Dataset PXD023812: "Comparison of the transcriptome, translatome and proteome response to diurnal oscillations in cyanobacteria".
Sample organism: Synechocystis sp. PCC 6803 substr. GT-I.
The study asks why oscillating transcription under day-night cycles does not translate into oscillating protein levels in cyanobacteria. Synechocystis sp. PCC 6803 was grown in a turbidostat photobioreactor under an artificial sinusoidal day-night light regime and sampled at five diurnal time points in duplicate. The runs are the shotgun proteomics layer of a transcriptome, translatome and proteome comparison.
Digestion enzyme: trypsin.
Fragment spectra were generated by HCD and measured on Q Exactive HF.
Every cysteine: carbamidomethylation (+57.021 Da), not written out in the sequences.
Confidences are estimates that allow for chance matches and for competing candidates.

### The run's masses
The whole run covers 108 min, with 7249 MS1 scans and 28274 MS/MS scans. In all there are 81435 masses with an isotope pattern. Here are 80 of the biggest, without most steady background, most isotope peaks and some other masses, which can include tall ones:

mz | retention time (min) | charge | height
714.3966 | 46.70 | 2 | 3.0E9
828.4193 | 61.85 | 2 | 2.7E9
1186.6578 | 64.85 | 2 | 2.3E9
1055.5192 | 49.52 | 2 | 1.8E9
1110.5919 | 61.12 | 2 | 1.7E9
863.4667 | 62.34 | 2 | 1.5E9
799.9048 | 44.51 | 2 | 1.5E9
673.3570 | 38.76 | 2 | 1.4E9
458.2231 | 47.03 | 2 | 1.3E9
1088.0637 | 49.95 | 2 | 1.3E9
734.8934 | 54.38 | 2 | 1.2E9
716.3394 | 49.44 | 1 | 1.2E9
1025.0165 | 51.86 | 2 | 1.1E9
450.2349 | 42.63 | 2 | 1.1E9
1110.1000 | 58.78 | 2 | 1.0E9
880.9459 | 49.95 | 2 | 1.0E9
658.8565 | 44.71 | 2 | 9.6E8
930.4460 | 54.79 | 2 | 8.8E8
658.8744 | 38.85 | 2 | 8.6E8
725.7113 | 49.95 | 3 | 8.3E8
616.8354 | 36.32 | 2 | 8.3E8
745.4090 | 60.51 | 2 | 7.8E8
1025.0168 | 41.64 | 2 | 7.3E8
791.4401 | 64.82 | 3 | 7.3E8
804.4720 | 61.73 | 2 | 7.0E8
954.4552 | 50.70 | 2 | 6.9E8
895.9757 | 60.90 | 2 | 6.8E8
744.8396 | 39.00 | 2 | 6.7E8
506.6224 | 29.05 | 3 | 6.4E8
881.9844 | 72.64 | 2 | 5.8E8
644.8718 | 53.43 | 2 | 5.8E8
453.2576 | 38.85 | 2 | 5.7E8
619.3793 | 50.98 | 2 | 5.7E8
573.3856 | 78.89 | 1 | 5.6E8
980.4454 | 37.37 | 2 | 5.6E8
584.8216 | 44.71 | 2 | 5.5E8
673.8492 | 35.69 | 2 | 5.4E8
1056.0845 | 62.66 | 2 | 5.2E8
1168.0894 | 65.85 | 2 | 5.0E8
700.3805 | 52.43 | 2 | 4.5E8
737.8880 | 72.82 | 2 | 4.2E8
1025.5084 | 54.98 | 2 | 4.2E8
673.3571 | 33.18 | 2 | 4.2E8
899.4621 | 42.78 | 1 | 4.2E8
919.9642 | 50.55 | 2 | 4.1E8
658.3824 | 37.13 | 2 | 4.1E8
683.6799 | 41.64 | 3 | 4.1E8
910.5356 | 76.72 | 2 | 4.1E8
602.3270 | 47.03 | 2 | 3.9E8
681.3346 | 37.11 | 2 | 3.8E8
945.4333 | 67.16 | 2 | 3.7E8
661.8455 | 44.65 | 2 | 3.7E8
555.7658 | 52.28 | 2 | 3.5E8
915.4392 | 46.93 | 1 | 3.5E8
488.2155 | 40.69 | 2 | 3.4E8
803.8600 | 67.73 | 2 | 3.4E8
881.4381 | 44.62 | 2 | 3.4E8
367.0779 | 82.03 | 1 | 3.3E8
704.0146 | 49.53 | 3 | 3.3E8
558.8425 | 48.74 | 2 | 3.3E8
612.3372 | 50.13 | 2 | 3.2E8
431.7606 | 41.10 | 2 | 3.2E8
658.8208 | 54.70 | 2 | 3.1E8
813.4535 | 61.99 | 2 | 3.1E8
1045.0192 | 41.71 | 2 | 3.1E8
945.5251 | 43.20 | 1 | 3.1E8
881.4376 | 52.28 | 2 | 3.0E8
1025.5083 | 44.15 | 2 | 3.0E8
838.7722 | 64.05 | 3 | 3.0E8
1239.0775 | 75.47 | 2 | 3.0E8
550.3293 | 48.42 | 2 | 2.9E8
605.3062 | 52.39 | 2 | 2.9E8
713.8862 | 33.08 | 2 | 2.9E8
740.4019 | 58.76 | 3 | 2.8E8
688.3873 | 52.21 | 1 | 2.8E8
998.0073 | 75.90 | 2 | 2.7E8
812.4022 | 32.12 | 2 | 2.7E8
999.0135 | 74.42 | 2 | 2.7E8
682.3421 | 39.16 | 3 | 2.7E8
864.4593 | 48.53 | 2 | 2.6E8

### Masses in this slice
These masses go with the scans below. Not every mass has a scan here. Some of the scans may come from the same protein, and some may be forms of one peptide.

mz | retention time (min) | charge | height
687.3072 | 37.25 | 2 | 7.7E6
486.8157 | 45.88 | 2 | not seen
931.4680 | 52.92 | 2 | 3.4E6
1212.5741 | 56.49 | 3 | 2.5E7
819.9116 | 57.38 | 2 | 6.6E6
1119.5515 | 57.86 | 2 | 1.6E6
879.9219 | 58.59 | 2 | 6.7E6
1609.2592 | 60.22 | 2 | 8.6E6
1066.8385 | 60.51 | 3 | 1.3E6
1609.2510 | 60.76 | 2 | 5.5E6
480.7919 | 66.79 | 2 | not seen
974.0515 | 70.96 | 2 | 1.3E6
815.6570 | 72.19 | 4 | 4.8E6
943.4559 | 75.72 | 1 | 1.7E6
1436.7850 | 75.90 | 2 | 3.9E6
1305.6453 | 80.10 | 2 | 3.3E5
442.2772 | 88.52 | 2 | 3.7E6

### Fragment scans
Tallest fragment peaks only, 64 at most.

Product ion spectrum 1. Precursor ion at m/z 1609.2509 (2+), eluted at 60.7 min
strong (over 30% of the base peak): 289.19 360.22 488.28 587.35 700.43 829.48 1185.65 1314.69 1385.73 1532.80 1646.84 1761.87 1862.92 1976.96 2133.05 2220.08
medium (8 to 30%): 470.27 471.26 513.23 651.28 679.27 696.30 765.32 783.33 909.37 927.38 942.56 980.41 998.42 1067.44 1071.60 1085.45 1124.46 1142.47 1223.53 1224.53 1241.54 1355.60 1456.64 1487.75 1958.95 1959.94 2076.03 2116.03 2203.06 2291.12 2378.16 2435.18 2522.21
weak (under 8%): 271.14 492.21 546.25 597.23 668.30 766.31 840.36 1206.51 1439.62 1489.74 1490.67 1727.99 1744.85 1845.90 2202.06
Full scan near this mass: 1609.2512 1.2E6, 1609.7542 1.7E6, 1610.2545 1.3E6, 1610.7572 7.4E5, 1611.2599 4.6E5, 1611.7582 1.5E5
First choice: VNYN[Deamidated]GFSGSASGVNTN[Deamidated]NFAENELELVQAAAK (70%); alternatively VN[Deamidated]YNGFSGSASGVNTN[Deamidated]NFAENELELVQAAAK (15%); alternatively VNYN[Deamidated]GFSGSASGVNTNN[Deamidated]FAENELELVQAAAK (5%)
From: Photosystem I reaction center subunit IV (psaE, P12975)
Identified fragments, taking the likeliest candidate: 271.14 [internal-GVN] | 289.19 [y3] | 360.22 [y4] | 471.26 [y5-NH3] | 488.28 [y5] | 492.21 [b4] | 587.35 [y6] | 668.30 [a6] | 679.27 [b6-NH3] | 696.30 [b6] | 700.43 [y7] | 765.32 [b7-H2O] | 766.31 [b7-NH3] | 783.33 [b7] | 829.48 [y8] | 840.36 [b8] | 909.37 [b9-H2O] | 927.38 [b9] | 942.56 [y9] | 980.41 [b10-H2O] | 998.42 [b10] | 1067.44 [b11-H2O] | 1071.60 [y10] | 1085.45 [b11] | 1124.46 [b12-H2O] | 1142.47 [b12] | 1185.65 [y11] | 1223.53 [b13-H2O] | 1224.53 [b13-NH3] | 1241.54 [b13] | 1314.69 [y12] | 1355.60 [b14] | 1385.73 [y13] | 1456.64 [b15] | 1532.80 [y14] | 1646.84 [y15] | 1744.85 [y16-NH3] | 1761.87 [y16] | 1845.90 [y17-NH3] | 1862.92 [y17] | 1958.95 [y18-H2O] | 1959.94 [y18-NH3] | 1976.96 [y18] | 2076.03 [y19] | 2116.03 [y20-NH3] | 2133.05 [y20] | 2202.06 [y21-H2O] | 2203.06 [y21-NH3] | 2220.08 [y21] | 2291.12 [y22] | 2378.16 [y23] | 2435.18 [y24] | 2522.21 [y25]

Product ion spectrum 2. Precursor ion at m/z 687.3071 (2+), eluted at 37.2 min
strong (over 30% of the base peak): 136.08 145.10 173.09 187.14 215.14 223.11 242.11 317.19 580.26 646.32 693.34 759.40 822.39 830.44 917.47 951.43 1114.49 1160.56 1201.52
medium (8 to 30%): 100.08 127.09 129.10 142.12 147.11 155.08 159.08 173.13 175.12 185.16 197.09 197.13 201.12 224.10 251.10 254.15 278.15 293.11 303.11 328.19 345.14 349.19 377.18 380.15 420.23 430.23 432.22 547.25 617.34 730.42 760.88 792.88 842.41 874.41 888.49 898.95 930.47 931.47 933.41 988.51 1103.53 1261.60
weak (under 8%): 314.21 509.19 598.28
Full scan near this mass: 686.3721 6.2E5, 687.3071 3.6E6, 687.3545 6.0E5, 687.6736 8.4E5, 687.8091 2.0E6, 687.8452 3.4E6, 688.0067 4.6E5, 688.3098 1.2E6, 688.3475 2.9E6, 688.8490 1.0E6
First choice: ATSYEEICAAMK (99%)
From: Glyceraldehyde-3-phosphate dehydrogenase 1 (gap1, P49433)
Identified fragments: 129.10 [y1-H2O] | 136.08 [imm(Y)] | 145.10 [a2] | 147.11 [y1] | 155.08 [b2-H2O] | 173.09 [b2] | 242.11 [b3-H2O] | 278.15 [y2] | 303.11 [internal-CAA] | 349.19 [y3] | 380.15 [internal-SYE] | 420.23 [y4] | 509.19 [internal-SYEE] | 580.26 [y5] | 693.34 [y6] | 822.39 [y7] | 933.41 [y8-H2O] | 951.43 [y8] | 1114.49 [y9] | 1201.52 [y10]

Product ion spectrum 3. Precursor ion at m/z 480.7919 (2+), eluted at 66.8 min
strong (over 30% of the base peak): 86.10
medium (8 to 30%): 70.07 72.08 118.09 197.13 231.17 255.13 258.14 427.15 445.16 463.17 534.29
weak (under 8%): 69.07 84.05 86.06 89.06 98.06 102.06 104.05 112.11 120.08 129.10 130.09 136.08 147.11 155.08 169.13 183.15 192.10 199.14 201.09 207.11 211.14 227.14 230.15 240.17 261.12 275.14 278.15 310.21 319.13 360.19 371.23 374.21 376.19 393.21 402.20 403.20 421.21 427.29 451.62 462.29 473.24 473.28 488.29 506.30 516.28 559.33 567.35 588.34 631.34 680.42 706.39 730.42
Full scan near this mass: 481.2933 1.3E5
First choice: SGILYPVIV (99%)
From: Photosystem I reaction center subunit IV (psaE, P12975)
Identified fragments: 70.07 [imm(P)] | 72.08 [imm(V)] | 86.10 [imm(L/I)] | 118.09 [y1] | 136.08 [imm(Y)] | 169.13 [internal-PV-CO] | 197.13 [internal-PV] | 230.15 [a3] | 231.17 [y2] | 258.14 [b3] | 261.12 [internal-YP] | 310.21 [internal-PVI] | 360.19 [internal-YPV] | 371.23 [b4] | 374.21 [internal-LYP] | 427.29 [y4] | 473.28 [internal-LYPV] | 506.30 [a5] | 516.28 [b5-H2O] | 534.29 [b5] | 631.34 [b6] | 730.42 [b7]

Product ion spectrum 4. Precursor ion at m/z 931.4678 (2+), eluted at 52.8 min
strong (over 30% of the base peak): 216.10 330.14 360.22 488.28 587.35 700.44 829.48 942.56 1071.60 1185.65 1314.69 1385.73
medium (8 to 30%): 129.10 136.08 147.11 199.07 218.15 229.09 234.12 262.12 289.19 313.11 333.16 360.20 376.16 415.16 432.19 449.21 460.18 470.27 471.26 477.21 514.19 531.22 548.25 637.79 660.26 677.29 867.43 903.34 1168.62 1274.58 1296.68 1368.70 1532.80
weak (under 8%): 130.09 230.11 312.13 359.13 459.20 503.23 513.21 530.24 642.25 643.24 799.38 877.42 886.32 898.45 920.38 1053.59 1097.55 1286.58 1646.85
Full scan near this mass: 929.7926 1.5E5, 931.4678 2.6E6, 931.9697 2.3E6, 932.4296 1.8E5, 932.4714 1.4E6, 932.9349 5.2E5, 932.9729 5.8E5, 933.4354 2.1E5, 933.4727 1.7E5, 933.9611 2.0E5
First choice: TNNFAENELELVQAAAK (99%)
From: Photosystem I reaction center subunit IV (psaE, P12975)
Identified fragments: 129.10 [y1-H2O] | 130.09 [y1-NH3] | 147.11 [y1] | 199.07 [b2-NH3] | 216.10 [b2] | 218.15 [y2] | 229.09 [internal-NN] | 234.12 [internal-NF-CO] | 262.12 [internal-NF] | 289.19 [y3] | 312.13 [b3-H2O] | 313.11 [b3-NH3] | 330.14 [b3] | 333.16 [internal-NFA] | 360.22 [y4] | 376.16 [internal-NNF] | 449.21 [a4] | 459.20 [b4-H2O] | 460.18 [b4-NH3] | 471.26 [y5-NH3] | 477.21 [b4] | 488.28 [y5] | 530.24 [b5-H2O] | 531.22 [b5-NH3] | 548.25 [b5] | 587.35 [y6] | 660.26 [b6-NH3] | 677.29 [b6] | 700.44 [y7] | 829.48 [y8] | 903.34 [b8-NH3] | 920.38 [b8] | 942.56 [y9] | 1053.59 [y10-H2O] | 1071.60 [y10] | 1168.62 [y11-NH3] | 1185.65 [y11] | 1296.68 [y12-H2O] | 1314.69 [y12] | 1368.70 [y13-NH3] | 1385.73 [y13] | 1532.80 [y14] | 1646.85 [y15]

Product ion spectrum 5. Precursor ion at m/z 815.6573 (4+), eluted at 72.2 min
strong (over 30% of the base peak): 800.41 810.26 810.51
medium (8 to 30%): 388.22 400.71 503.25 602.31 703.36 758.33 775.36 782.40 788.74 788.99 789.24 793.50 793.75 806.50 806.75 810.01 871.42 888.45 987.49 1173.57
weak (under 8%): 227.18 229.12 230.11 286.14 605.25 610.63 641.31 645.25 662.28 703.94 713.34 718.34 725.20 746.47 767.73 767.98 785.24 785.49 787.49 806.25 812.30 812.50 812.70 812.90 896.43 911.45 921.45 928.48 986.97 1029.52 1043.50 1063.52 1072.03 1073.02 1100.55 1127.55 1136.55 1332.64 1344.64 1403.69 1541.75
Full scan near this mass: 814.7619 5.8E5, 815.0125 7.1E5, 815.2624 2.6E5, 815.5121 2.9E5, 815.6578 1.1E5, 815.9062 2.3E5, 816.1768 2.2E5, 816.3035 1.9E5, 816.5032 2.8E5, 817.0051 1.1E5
First choice: ILDDNFGIVEGLMTTVHAMTATQPTVDGPSK picked at isotope +1 (99%)
From: Glyceraldehyde-3-phosphate dehydrogenase 1 (gap1, P49433)
Identified fragments: 227.18 [b2] | 229.12 [internal-LD] | 230.11 [internal-TQ] | 286.14 [internal-VEG] | 388.22 [y4] | 400.71 [y8++] | 503.25 [y5] | 602.31 [y6] | 703.36 [y7] | 718.34 [b6] | 758.33 [b7-NH3] | 775.36 [b7] | 782.40 [y8-H2O] | 800.41 [y8] | 871.42 [b8-NH3] | 888.45 [b8] | 911.45 [y9-NH3] | 921.45 [y18++] | 928.48 [y9] | 986.97 [y19++] | 1029.52 [y10] | 1063.52 [y21-NH3++] | 1072.03 [y21++] | 1100.55 [y11] | 1127.55 [y22-H2O++] | 1136.55 [y22++] | 1173.57 [b11] | 1332.64 [y13] | 1403.69 [y14]

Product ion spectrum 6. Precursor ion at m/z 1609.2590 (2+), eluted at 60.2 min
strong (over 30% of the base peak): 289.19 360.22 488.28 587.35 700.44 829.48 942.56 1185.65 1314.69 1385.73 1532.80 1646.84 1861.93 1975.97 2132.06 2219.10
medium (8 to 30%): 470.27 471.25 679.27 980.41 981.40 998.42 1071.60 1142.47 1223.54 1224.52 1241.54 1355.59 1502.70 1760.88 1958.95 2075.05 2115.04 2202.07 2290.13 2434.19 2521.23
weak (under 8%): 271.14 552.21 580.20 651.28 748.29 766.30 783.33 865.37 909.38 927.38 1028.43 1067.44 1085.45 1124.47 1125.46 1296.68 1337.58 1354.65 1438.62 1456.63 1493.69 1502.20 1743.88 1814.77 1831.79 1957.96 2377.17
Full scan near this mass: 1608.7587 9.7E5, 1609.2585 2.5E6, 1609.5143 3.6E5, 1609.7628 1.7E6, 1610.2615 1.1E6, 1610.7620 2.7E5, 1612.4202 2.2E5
First choice: VNYN[Deamidated]GFSGSASGVNTNNFAENELELVQAAAK picked at isotope +1 (80%); alternatively VN[Deamidated]YNGFSGSASGVNTNNFAENELELVQAAAK picked at isotope +1 (10%)
From: Photosystem I reaction center subunit IV (psaE, P12975)
Identified fragments, taking the likeliest candidate: 271.14 [internal-GVN] | 289.19 [y3] | 360.22 [y4] | 471.25 [y5-NH3] | 488.28 [y5] | 587.35 [y6] | 679.27 [b6-NH3] | 700.44 [y7] | 766.30 [b7-NH3] | 783.33 [b7] | 829.48 [y8] | 909.38 [b9-H2O] | 927.38 [b9] | 942.56 [y9] | 980.41 [b10-H2O] | 981.40 [b10-NH3] | 998.42 [b10] | 1067.44 [b11-H2O] | 1071.60 [y10] | 1085.45 [b11] | 1124.47 [b12-H2O] | 1125.46 [b12-NH3] | 1142.47 [b12] | 1185.65 [y11] | 1223.54 [b13-H2O] | 1224.52 [b13-NH3] | 1241.54 [b13] | 1296.68 [y12-H2O] | 1314.69 [y12] | 1337.58 [b14-H2O] | 1354.65 [y27-NH3++] | 1355.59 [b14] | 1385.73 [y13] | 1438.62 [b15-H2O] | 1456.63 [b15] | 1493.69 [y29-NH3++] | 1502.20 [y29++] | 1502.70 [y29++ isotope] | 1532.80 [y14] | 1646.84 [y15] | 1760.88 [y16] | 1814.77 [b18-NH3] | 1831.79 [b18] | 1861.93 [y17] | 1957.96 [y18-H2O] | 1958.95 [y18-NH3] | 1975.97 [y18] | 2075.05 [y19] | 2115.04 [y20-NH3] | 2132.06 [y20] | 2202.07 [y21-NH3] | 2219.10 [y21] | 2290.13 [y22] | 2377.17 [y23] | 2434.19 [y24] | 2521.23 [y25]

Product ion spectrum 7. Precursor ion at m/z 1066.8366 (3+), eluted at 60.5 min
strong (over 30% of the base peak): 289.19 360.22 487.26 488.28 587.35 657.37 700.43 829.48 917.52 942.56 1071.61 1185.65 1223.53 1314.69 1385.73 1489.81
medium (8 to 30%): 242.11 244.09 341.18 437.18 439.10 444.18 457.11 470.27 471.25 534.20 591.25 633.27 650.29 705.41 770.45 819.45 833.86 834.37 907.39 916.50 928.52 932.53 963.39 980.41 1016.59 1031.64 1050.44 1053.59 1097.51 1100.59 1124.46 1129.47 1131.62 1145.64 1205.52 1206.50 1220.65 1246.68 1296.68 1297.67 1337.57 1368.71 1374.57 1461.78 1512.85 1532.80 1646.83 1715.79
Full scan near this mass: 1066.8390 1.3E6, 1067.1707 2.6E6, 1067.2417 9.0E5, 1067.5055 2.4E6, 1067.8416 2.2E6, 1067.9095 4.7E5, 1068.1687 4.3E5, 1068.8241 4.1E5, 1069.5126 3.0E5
First choice: VNYN[Ammonia-loss]GFSGSASGVNTNNFAENELELVQAAAK (35%); alternatively VN[Ammonia-loss]YNGFSGSASGVNTNNFAENELELVQAAAK (35%)
From: Photosystem I reaction center subunit IV (psaE, P12975), if the peptide is right
Identified fragments, taking the likeliest candidate: 244.09 [internal-EN] | 289.19 [y3] | 360.22 [y4] | 471.25 [y5-NH3] | 488.28 [y5] | 587.35 [y6] | 700.43 [y7] | 829.48 [y8] | 942.56 [y9] | 963.39 [b10-NH3] | 980.41 [b10] | 1053.59 [y10-H2O] | 1071.61 [y10] | 1124.46 [b12] | 1185.65 [y11] | 1205.52 [b13-H2O] | 1206.50 [b13-NH3] | 1223.53 [b13] | 1296.68 [y12-H2O] | 1297.67 [y12-NH3] | 1314.69 [y12] | 1337.57 [b14] | 1368.71 [y13-NH3] | 1385.73 [y13] | 1532.80 [y14] | 1646.83 [y15]

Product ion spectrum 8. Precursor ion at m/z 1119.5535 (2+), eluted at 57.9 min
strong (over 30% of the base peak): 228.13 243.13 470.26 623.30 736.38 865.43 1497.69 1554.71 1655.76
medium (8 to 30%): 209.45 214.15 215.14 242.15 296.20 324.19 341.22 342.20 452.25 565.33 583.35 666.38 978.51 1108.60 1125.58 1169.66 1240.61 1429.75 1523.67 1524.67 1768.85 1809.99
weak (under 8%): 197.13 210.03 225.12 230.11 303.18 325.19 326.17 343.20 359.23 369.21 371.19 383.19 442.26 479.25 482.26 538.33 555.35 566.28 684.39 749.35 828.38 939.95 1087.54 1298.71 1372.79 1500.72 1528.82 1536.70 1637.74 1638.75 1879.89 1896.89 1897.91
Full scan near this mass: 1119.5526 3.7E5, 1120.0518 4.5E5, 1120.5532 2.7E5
First choice: ELVQITGPCDFIELGSGSSTK (99%)
From: Slr0865 protein (slr0865, P73759)
Identified fragments: 214.15 [internal-QI-CO] | 215.14 [a2] | 225.12 [b2-H2O] | 228.13 [internal-VQ] | 242.15 [internal-QI] | 243.13 [b2] | 324.19 [b3-H2O] | 325.19 [internal-QIT-H2O] | 341.22 [internal-LVQ] | 342.20 [b3] | 343.20 [internal-QIT] | 369.21 [internal-ITGP] | 442.26 [a4] | 452.25 [b4-H2O] | 470.26 [b4] | 479.25 [y5] | 555.35 [a5] | 565.33 [b5-H2O] | 566.28 [y6] | 583.35 [b5] | 623.30 [y7] | 666.38 [b6-H2O] | 684.39 [b6] | 736.38 [y8] | 749.35 [y14++] | 828.38 [y16++] | 865.43 [y9] | 939.95 [y18-H2O++] | 978.51 [y10] | 1125.58 [y11] | 1240.61 [y12] | 1497.69 [y14] | 1536.70 [y15-H2O] | 1554.71 [y15] | 1637.74 [y16-H2O] | 1638.75 [y16-H2O isotope] | 1655.76 [y16] | 1768.85 [y17] | 1879.89 [y18-NH3] | 1896.89 [y18] | 1897.91 [y18 isotope]
Further peaks fit a co-eluting peptide: TGAVTPLAVMEPVQLAGTTVQR [z=2] - 230.11 [b3] | 303.18 [y2] | 1169.66 [y11] | 1298.71 [y12] | 1429.75 [y13] | 1528.82 [y14] | 1809.99 [y17]

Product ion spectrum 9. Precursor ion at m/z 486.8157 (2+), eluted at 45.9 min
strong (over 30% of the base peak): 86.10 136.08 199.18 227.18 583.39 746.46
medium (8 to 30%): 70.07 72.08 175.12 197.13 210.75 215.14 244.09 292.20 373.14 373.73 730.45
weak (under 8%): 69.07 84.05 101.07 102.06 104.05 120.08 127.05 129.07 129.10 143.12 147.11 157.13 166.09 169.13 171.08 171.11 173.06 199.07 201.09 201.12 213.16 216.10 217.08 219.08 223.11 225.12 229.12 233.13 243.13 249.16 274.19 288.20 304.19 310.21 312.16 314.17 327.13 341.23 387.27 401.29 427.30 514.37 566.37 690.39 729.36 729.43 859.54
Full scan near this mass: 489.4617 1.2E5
First choice: ILYPVIVR (99%)
From: Photosystem I reaction center subunit IV (psaE, P12975)
Identified fragments: 70.07 [imm(P)] | 72.08 [imm(V)] | 86.10 [imm(L/I)] | 136.08 [imm(Y)] | 169.13 [internal-PV-CO] | 175.12 [y1] | 197.13 [internal-PV] | 199.18 [a2] | 213.16 [internal-VI] | 227.18 [b2] | 274.19 [y2] | 292.20 [y5++] | 310.21 [internal-PVI] | 373.73 [y6++] | 387.27 [y3] | 566.37 [y5-NH3] | 583.39 [y5] | 729.43 [y6-NH3] | 746.46 [y6] | 859.54 [y7]

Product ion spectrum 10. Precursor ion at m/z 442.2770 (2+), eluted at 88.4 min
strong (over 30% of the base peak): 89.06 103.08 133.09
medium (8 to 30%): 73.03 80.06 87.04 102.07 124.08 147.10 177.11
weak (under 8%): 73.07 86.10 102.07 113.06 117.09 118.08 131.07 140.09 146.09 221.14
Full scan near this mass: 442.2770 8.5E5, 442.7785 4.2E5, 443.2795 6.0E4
First choice: unassigned

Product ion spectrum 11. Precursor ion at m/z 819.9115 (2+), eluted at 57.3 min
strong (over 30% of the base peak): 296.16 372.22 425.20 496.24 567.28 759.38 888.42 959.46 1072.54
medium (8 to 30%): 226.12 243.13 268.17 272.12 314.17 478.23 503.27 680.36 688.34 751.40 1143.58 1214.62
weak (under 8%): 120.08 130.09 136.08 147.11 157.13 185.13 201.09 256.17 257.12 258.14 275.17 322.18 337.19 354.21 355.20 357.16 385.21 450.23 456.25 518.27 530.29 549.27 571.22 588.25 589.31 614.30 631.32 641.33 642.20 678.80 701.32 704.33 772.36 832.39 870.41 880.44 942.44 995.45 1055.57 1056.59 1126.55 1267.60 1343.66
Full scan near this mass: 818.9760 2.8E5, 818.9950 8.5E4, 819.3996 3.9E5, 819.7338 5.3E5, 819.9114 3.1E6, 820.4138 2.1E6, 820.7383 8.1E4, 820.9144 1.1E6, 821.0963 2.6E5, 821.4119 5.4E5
First choice: [Gln->pyro-Glu]-QAIEAAIAEAGQMPQK (99%)
From: Sll2002 protein (sll2002, P73680)
Identified fragments: 130.09 [y1-NH3] | 147.11 [y1] | 157.13 [internal-AI-CO] | 185.13 [internal-AI] | 201.09 [internal-EA] | 226.12 [internal-PQ] | 243.13 [internal-IE] | 256.17 [internal-AAI] | 257.12 [internal-AGQ] | 258.14 [y2-NH3] | 268.17 [a3] | 272.12 [internal-EAA] | 275.17 [y2] | 296.16 [b3] | 314.17 [internal-AIE] | 354.21 [y3-H2O] | 355.20 [y3-NH3] | 357.16 [internal-QMP] | 372.22 [y3] | 385.21 [internal-AIEA] | 425.20 [b4] | 478.23 [b5-H2O] | 496.24 [b5] | 503.27 [y4] | 549.27 [b6-H2O] | 567.28 [b6] | 614.30 [y5-NH3] | 631.32 [y5] | 680.36 [b7] | 688.34 [y6] | 751.40 [b8] | 759.38 [y7] | 870.41 [y8-H2O] | 880.44 [b9] | 888.42 [y8] | 942.44 [y9-NH3] | 959.46 [y9] | 1072.54 [y10] | 1126.55 [y11-NH3] | 1143.58 [y11] | 1214.62 [y12] | 1267.60 [b13] | 1343.66 [y13]

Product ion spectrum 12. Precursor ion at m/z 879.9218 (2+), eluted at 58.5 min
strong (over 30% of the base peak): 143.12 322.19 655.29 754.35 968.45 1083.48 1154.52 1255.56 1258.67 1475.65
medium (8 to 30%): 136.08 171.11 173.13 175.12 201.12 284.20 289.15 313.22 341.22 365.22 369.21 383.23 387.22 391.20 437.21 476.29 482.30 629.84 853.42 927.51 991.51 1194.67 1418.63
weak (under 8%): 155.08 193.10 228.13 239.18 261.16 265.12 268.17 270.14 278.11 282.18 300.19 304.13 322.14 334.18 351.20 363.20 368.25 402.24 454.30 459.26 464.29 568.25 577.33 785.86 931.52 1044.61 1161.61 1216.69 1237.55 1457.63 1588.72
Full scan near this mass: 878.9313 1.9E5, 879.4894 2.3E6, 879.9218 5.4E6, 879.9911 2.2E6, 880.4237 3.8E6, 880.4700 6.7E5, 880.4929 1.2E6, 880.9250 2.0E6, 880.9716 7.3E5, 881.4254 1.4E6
First choice: GILGYTADDVVSMDFR (99%)
From: Glyceraldehyde-3-phosphate dehydrogenase 1 (gap1, P49433)
Identified fragments: 136.08 [imm(Y)] | 143.12 [a2] | 171.11 [b2] | 175.12 [y1] | 265.12 [internal-YT] | 284.20 [b3] | 304.13 [internal-GYT-H2O] | 313.22 [a4] | 322.14 [internal-GYT] | 322.19 [y2] | 334.18 [internal-LGY] | 341.22 [b4] | 437.21 [y3] | 568.25 [y4] | 655.29 [y5] | 754.35 [y6] | 785.86 [y14-H2O++] | 853.42 [y7] | 968.45 [y8] | 1083.48 [y9] | 1154.52 [y10] | 1237.55 [y11-H2O] | 1255.56 [y11] | 1418.63 [y12] | 1457.63 [y13-H2O] | 1475.65 [y13] | 1588.72 [y14]
Further peaks fit a co-eluting peptide: SLVSLPGLPAM[Oxidation]ISEISK [z=2] - 201.12 [b2] | 300.19 [b3] | 387.22 [b4] | 991.51 [y9] | 1161.61 [y11] | 1258.67 [y12]

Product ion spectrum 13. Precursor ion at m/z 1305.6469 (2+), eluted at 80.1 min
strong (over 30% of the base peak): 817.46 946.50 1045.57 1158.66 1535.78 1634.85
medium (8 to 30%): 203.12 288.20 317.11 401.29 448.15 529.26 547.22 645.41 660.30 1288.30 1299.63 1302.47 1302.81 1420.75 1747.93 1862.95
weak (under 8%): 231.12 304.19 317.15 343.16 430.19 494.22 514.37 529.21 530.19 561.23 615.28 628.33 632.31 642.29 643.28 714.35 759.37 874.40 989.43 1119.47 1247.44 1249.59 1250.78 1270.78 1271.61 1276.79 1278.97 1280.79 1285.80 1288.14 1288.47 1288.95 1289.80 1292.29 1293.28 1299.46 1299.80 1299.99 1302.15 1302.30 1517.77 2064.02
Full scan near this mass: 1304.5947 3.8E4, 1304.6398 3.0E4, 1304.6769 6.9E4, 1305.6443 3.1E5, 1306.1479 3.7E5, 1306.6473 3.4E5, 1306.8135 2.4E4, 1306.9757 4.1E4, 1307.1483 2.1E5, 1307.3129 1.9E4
First choice: unknown

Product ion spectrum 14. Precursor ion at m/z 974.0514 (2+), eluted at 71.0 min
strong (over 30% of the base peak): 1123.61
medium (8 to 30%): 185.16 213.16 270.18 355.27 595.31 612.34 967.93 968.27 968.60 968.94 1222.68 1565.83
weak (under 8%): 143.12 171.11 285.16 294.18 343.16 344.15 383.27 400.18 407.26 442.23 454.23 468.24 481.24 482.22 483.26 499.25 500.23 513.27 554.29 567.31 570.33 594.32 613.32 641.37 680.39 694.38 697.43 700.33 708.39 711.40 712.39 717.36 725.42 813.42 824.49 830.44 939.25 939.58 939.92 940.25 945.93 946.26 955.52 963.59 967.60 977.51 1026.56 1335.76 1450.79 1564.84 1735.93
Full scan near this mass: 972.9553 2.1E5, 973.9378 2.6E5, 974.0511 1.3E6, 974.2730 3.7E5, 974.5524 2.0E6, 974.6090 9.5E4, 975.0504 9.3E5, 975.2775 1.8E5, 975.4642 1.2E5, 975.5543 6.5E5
First choice: LVGINDLVPASNLAYLFK (99%)
From: Glyceraldehyde-3-phosphate dehydrogenase 1 (gap1, P49433)
Identified fragments: 143.12 [internal-GI-CO] | 171.11 [internal-GI] | 185.16 [a2] | 213.16 [b2] | 270.18 [b3] | 285.16 [internal-GIN] | 294.18 [y2] | 343.16 [internal-IND] | 355.27 [a4] | 383.27 [b4] | 400.18 [internal-GIND] | 407.26 [y3] | 442.23 [internal-NDLV] | 483.26 [internal-PASNL] | 554.29 [internal-PASNLA] | 570.33 [y4] | 594.32 [b6-H2O] | 595.31 [b6-NH3] | 612.34 [b6] | 641.37 [y5] | 697.43 [a7] | 708.39 [b7-NH3] | 725.42 [b7] | 824.49 [b8] | 955.52 [y8] | 1026.56 [y9] | 1123.61 [y10] | 1222.68 [y11] | 1335.76 [y12] | 1450.79 [y13] | 1564.84 [y14]

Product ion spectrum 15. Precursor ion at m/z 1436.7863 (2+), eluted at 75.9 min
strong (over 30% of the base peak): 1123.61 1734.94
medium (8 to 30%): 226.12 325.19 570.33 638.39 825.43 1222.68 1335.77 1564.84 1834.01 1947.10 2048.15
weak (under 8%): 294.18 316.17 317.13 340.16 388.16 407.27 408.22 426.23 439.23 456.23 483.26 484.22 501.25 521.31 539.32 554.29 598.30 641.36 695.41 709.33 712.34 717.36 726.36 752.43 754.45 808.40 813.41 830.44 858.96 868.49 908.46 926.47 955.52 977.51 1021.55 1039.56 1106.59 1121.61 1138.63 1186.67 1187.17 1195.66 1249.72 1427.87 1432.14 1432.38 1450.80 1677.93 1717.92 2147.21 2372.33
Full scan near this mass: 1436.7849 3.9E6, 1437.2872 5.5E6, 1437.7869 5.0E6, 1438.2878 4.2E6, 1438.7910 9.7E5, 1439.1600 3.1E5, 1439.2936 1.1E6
Relative to scan 14, this peptide measures about 925.47 Da heavier. The peaks in common include scan 14's y4, y5, y8, y10, y11, y12, y13 and y14. Moved by the same mass: that scan's b2 to 1138.63 (b11 here), b3 to 1195.66 (b12 here).
First choice: IAMANPQVTLVGINDLVPASNLAYLFK (99%)
From: Glyceraldehyde-3-phosphate dehydrogenase 1 (gap1, P49433)
Identified fragments: 226.12 [internal-PQ] | 294.18 [y2] | 316.17 [b3] | 317.13 [internal-MAN] | 325.19 [internal-PQV] | 340.16 [internal-NPQ] | 388.16 [internal-AMAN] | 407.27 [y3] | 426.23 [internal-PQVT] | 439.23 [internal-NPQV] | 483.26 [internal-PASNL] | 484.22 [b5-NH3] | 501.25 [b5] | 539.32 [internal-PQVTL] | 554.29 [internal-PASNLA] | 570.33 [y4] | 598.30 [b6] | 638.39 [internal-PQVTLV] | 641.36 [y5] | 709.33 [b7-NH3] | 726.36 [b7] | 754.45 [y6] | 808.40 [b8-NH3] | 825.43 [b8] | 868.49 [y7] | 926.47 [b9] | 955.52 [y8] | 1021.55 [b10-H2O] | 1039.56 [b10] | 1106.59 [y10-NH3] | 1121.61 [b11-NH3] | 1123.61 [y10] | 1138.63 [b11] | 1186.67 [y22++] | 1187.17 [y22++ isotope] | 1195.66 [b12] | 1222.68 [y11] | 1335.77 [y12] | 1450.80 [y13] | 1564.84 [y14] | 1677.93 [y15] | 1717.92 [y16-NH3] | 1734.94 [y16] | 1834.01 [y17] | 1947.10 [y18] | 2048.15 [y19] | 2147.21 [y20] | 2372.33 [y22]

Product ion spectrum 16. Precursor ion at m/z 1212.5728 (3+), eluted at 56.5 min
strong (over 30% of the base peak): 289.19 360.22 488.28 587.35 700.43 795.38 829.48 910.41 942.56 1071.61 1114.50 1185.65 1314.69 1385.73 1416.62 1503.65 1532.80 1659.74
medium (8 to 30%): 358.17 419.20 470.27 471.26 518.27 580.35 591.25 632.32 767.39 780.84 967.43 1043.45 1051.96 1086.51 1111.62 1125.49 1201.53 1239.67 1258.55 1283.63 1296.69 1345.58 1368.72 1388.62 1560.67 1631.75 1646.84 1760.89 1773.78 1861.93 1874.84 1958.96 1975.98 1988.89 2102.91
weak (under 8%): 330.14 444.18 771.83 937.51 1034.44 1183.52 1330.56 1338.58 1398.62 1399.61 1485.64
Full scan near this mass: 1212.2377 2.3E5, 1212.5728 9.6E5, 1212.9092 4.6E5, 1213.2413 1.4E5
First choice: FDRVNYN[Deamidated]GFSGSASGVNTNNFAENELELVQAAAK picked at isotope +1 (90%)
From: Photosystem I reaction center subunit IV (psaE, P12975)
Identified fragments: 289.19 [y3] | 330.14 [internal-NTN] | 358.17 [internal-SGVN] | 360.22 [y4] | 419.20 [b3] | 444.18 [internal-NTNN] | 471.26 [y5-NH3] | 488.28 [y5] | 518.27 [b4] | 587.35 [y6] | 632.32 [b5] | 700.43 [y7] | 767.39 [a6] | 771.83 [b15-H2O++] | 780.84 [b15++] | 795.38 [b6] | 829.48 [y8] | 910.41 [b7] | 942.56 [y9] | 967.43 [b8] | 1043.45 [b20-NH3++] | 1051.96 [b20++] | 1071.61 [y10] | 1086.51 [a9] | 1114.50 [b9] | 1125.49 [b21++] | 1183.52 [b10-H2O] | 1185.65 [y11] | 1201.53 [b10] | 1258.55 [b11] | 1296.69 [y12-H2O] | 1314.69 [y12] | 1338.58 [b25-NH3++] | 1345.58 [b12] | 1385.73 [y13] | 1388.62 [a13] | 1398.62 [b13-H2O] | 1399.61 [b13-H2O isotope] | 1416.62 [b13] | 1485.64 [b14-H2O] | 1503.65 [b14] | 1532.80 [y14] | 1560.67 [b15] | 1631.75 [a16] | 1646.84 [y15] | 1659.74 [b16] | 1760.89 [y16] | 1773.78 [b17] | 1861.93 [y17] | 1874.84 [b18] | 1958.96 [y18-NH3] | 1975.98 [y18] | 1988.89 [b19] | 2102.91 [b20]

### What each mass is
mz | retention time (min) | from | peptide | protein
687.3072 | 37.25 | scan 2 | ATSYEEICAAMK | gap1
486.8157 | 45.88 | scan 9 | ILYPVIVR | psaE
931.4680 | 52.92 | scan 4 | TNNFAENELELVQAAAK | psaE
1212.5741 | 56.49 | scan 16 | FDRVNYN[Deamidated]GFSGSASGVNTNNFAENELELVQAAAK picked at isotope +1 | psaE
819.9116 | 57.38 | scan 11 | [Gln->pyro-Glu]-QAIEAAIAEAGQMPQK | Sll2002 protein (P73680)
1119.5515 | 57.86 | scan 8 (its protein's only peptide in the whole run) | ELVQITGPCDFIELGSGSSTK | Slr0865 protein (P73759) (rests on one peptide)
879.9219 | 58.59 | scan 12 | GILGYTADDVVSMDFR | gap1
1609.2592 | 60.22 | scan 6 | VNYN[Deamidated]GFSGSASGVNTNNFAENELELVQAAAK picked at isotope +1 (uncertain) | psaE
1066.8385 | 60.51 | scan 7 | VNYN[Ammonia-loss]GFSGSASGVNTNNFAENELELVQAAAK (only a guess) | psaE, if the peptide is right
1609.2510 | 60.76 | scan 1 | VNYN[Deamidated]GFSGSASGVNTN[Deamidated]NFAENELELVQAAAK (site uncertain) | psaE
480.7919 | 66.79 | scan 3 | SGILYPVIV | psaE
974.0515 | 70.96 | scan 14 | LVGINDLVPASNLAYLFK | gap1
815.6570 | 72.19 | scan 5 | ILDDNFGIVEGLMTTVHAMTATQPTVDGPSK picked at isotope +1 | gap1
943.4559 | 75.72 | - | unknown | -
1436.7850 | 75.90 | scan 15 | IAMANPQVTLVGINDLVPASNLAYLFK | gap1
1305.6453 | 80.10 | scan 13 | unknown | -
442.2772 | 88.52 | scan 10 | unknown | -

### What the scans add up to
- Scans 1, 3, 4, 6, 9 and 16: 5 peptides of Photosystem I reaction center subunit IV (psaE, P12975). These scans cover residues 31-74 of its 74 residues. Scan 7 may belong here too.
- Scans 2, 5, 12, 14 and 15: 5 peptides of Glyceraldehyde-3-phosphate dehydrogenase 1 (gap1, P49433). These scans cover residues 19-45, 164-194, 253-264 and 273-288 of its 339 residues.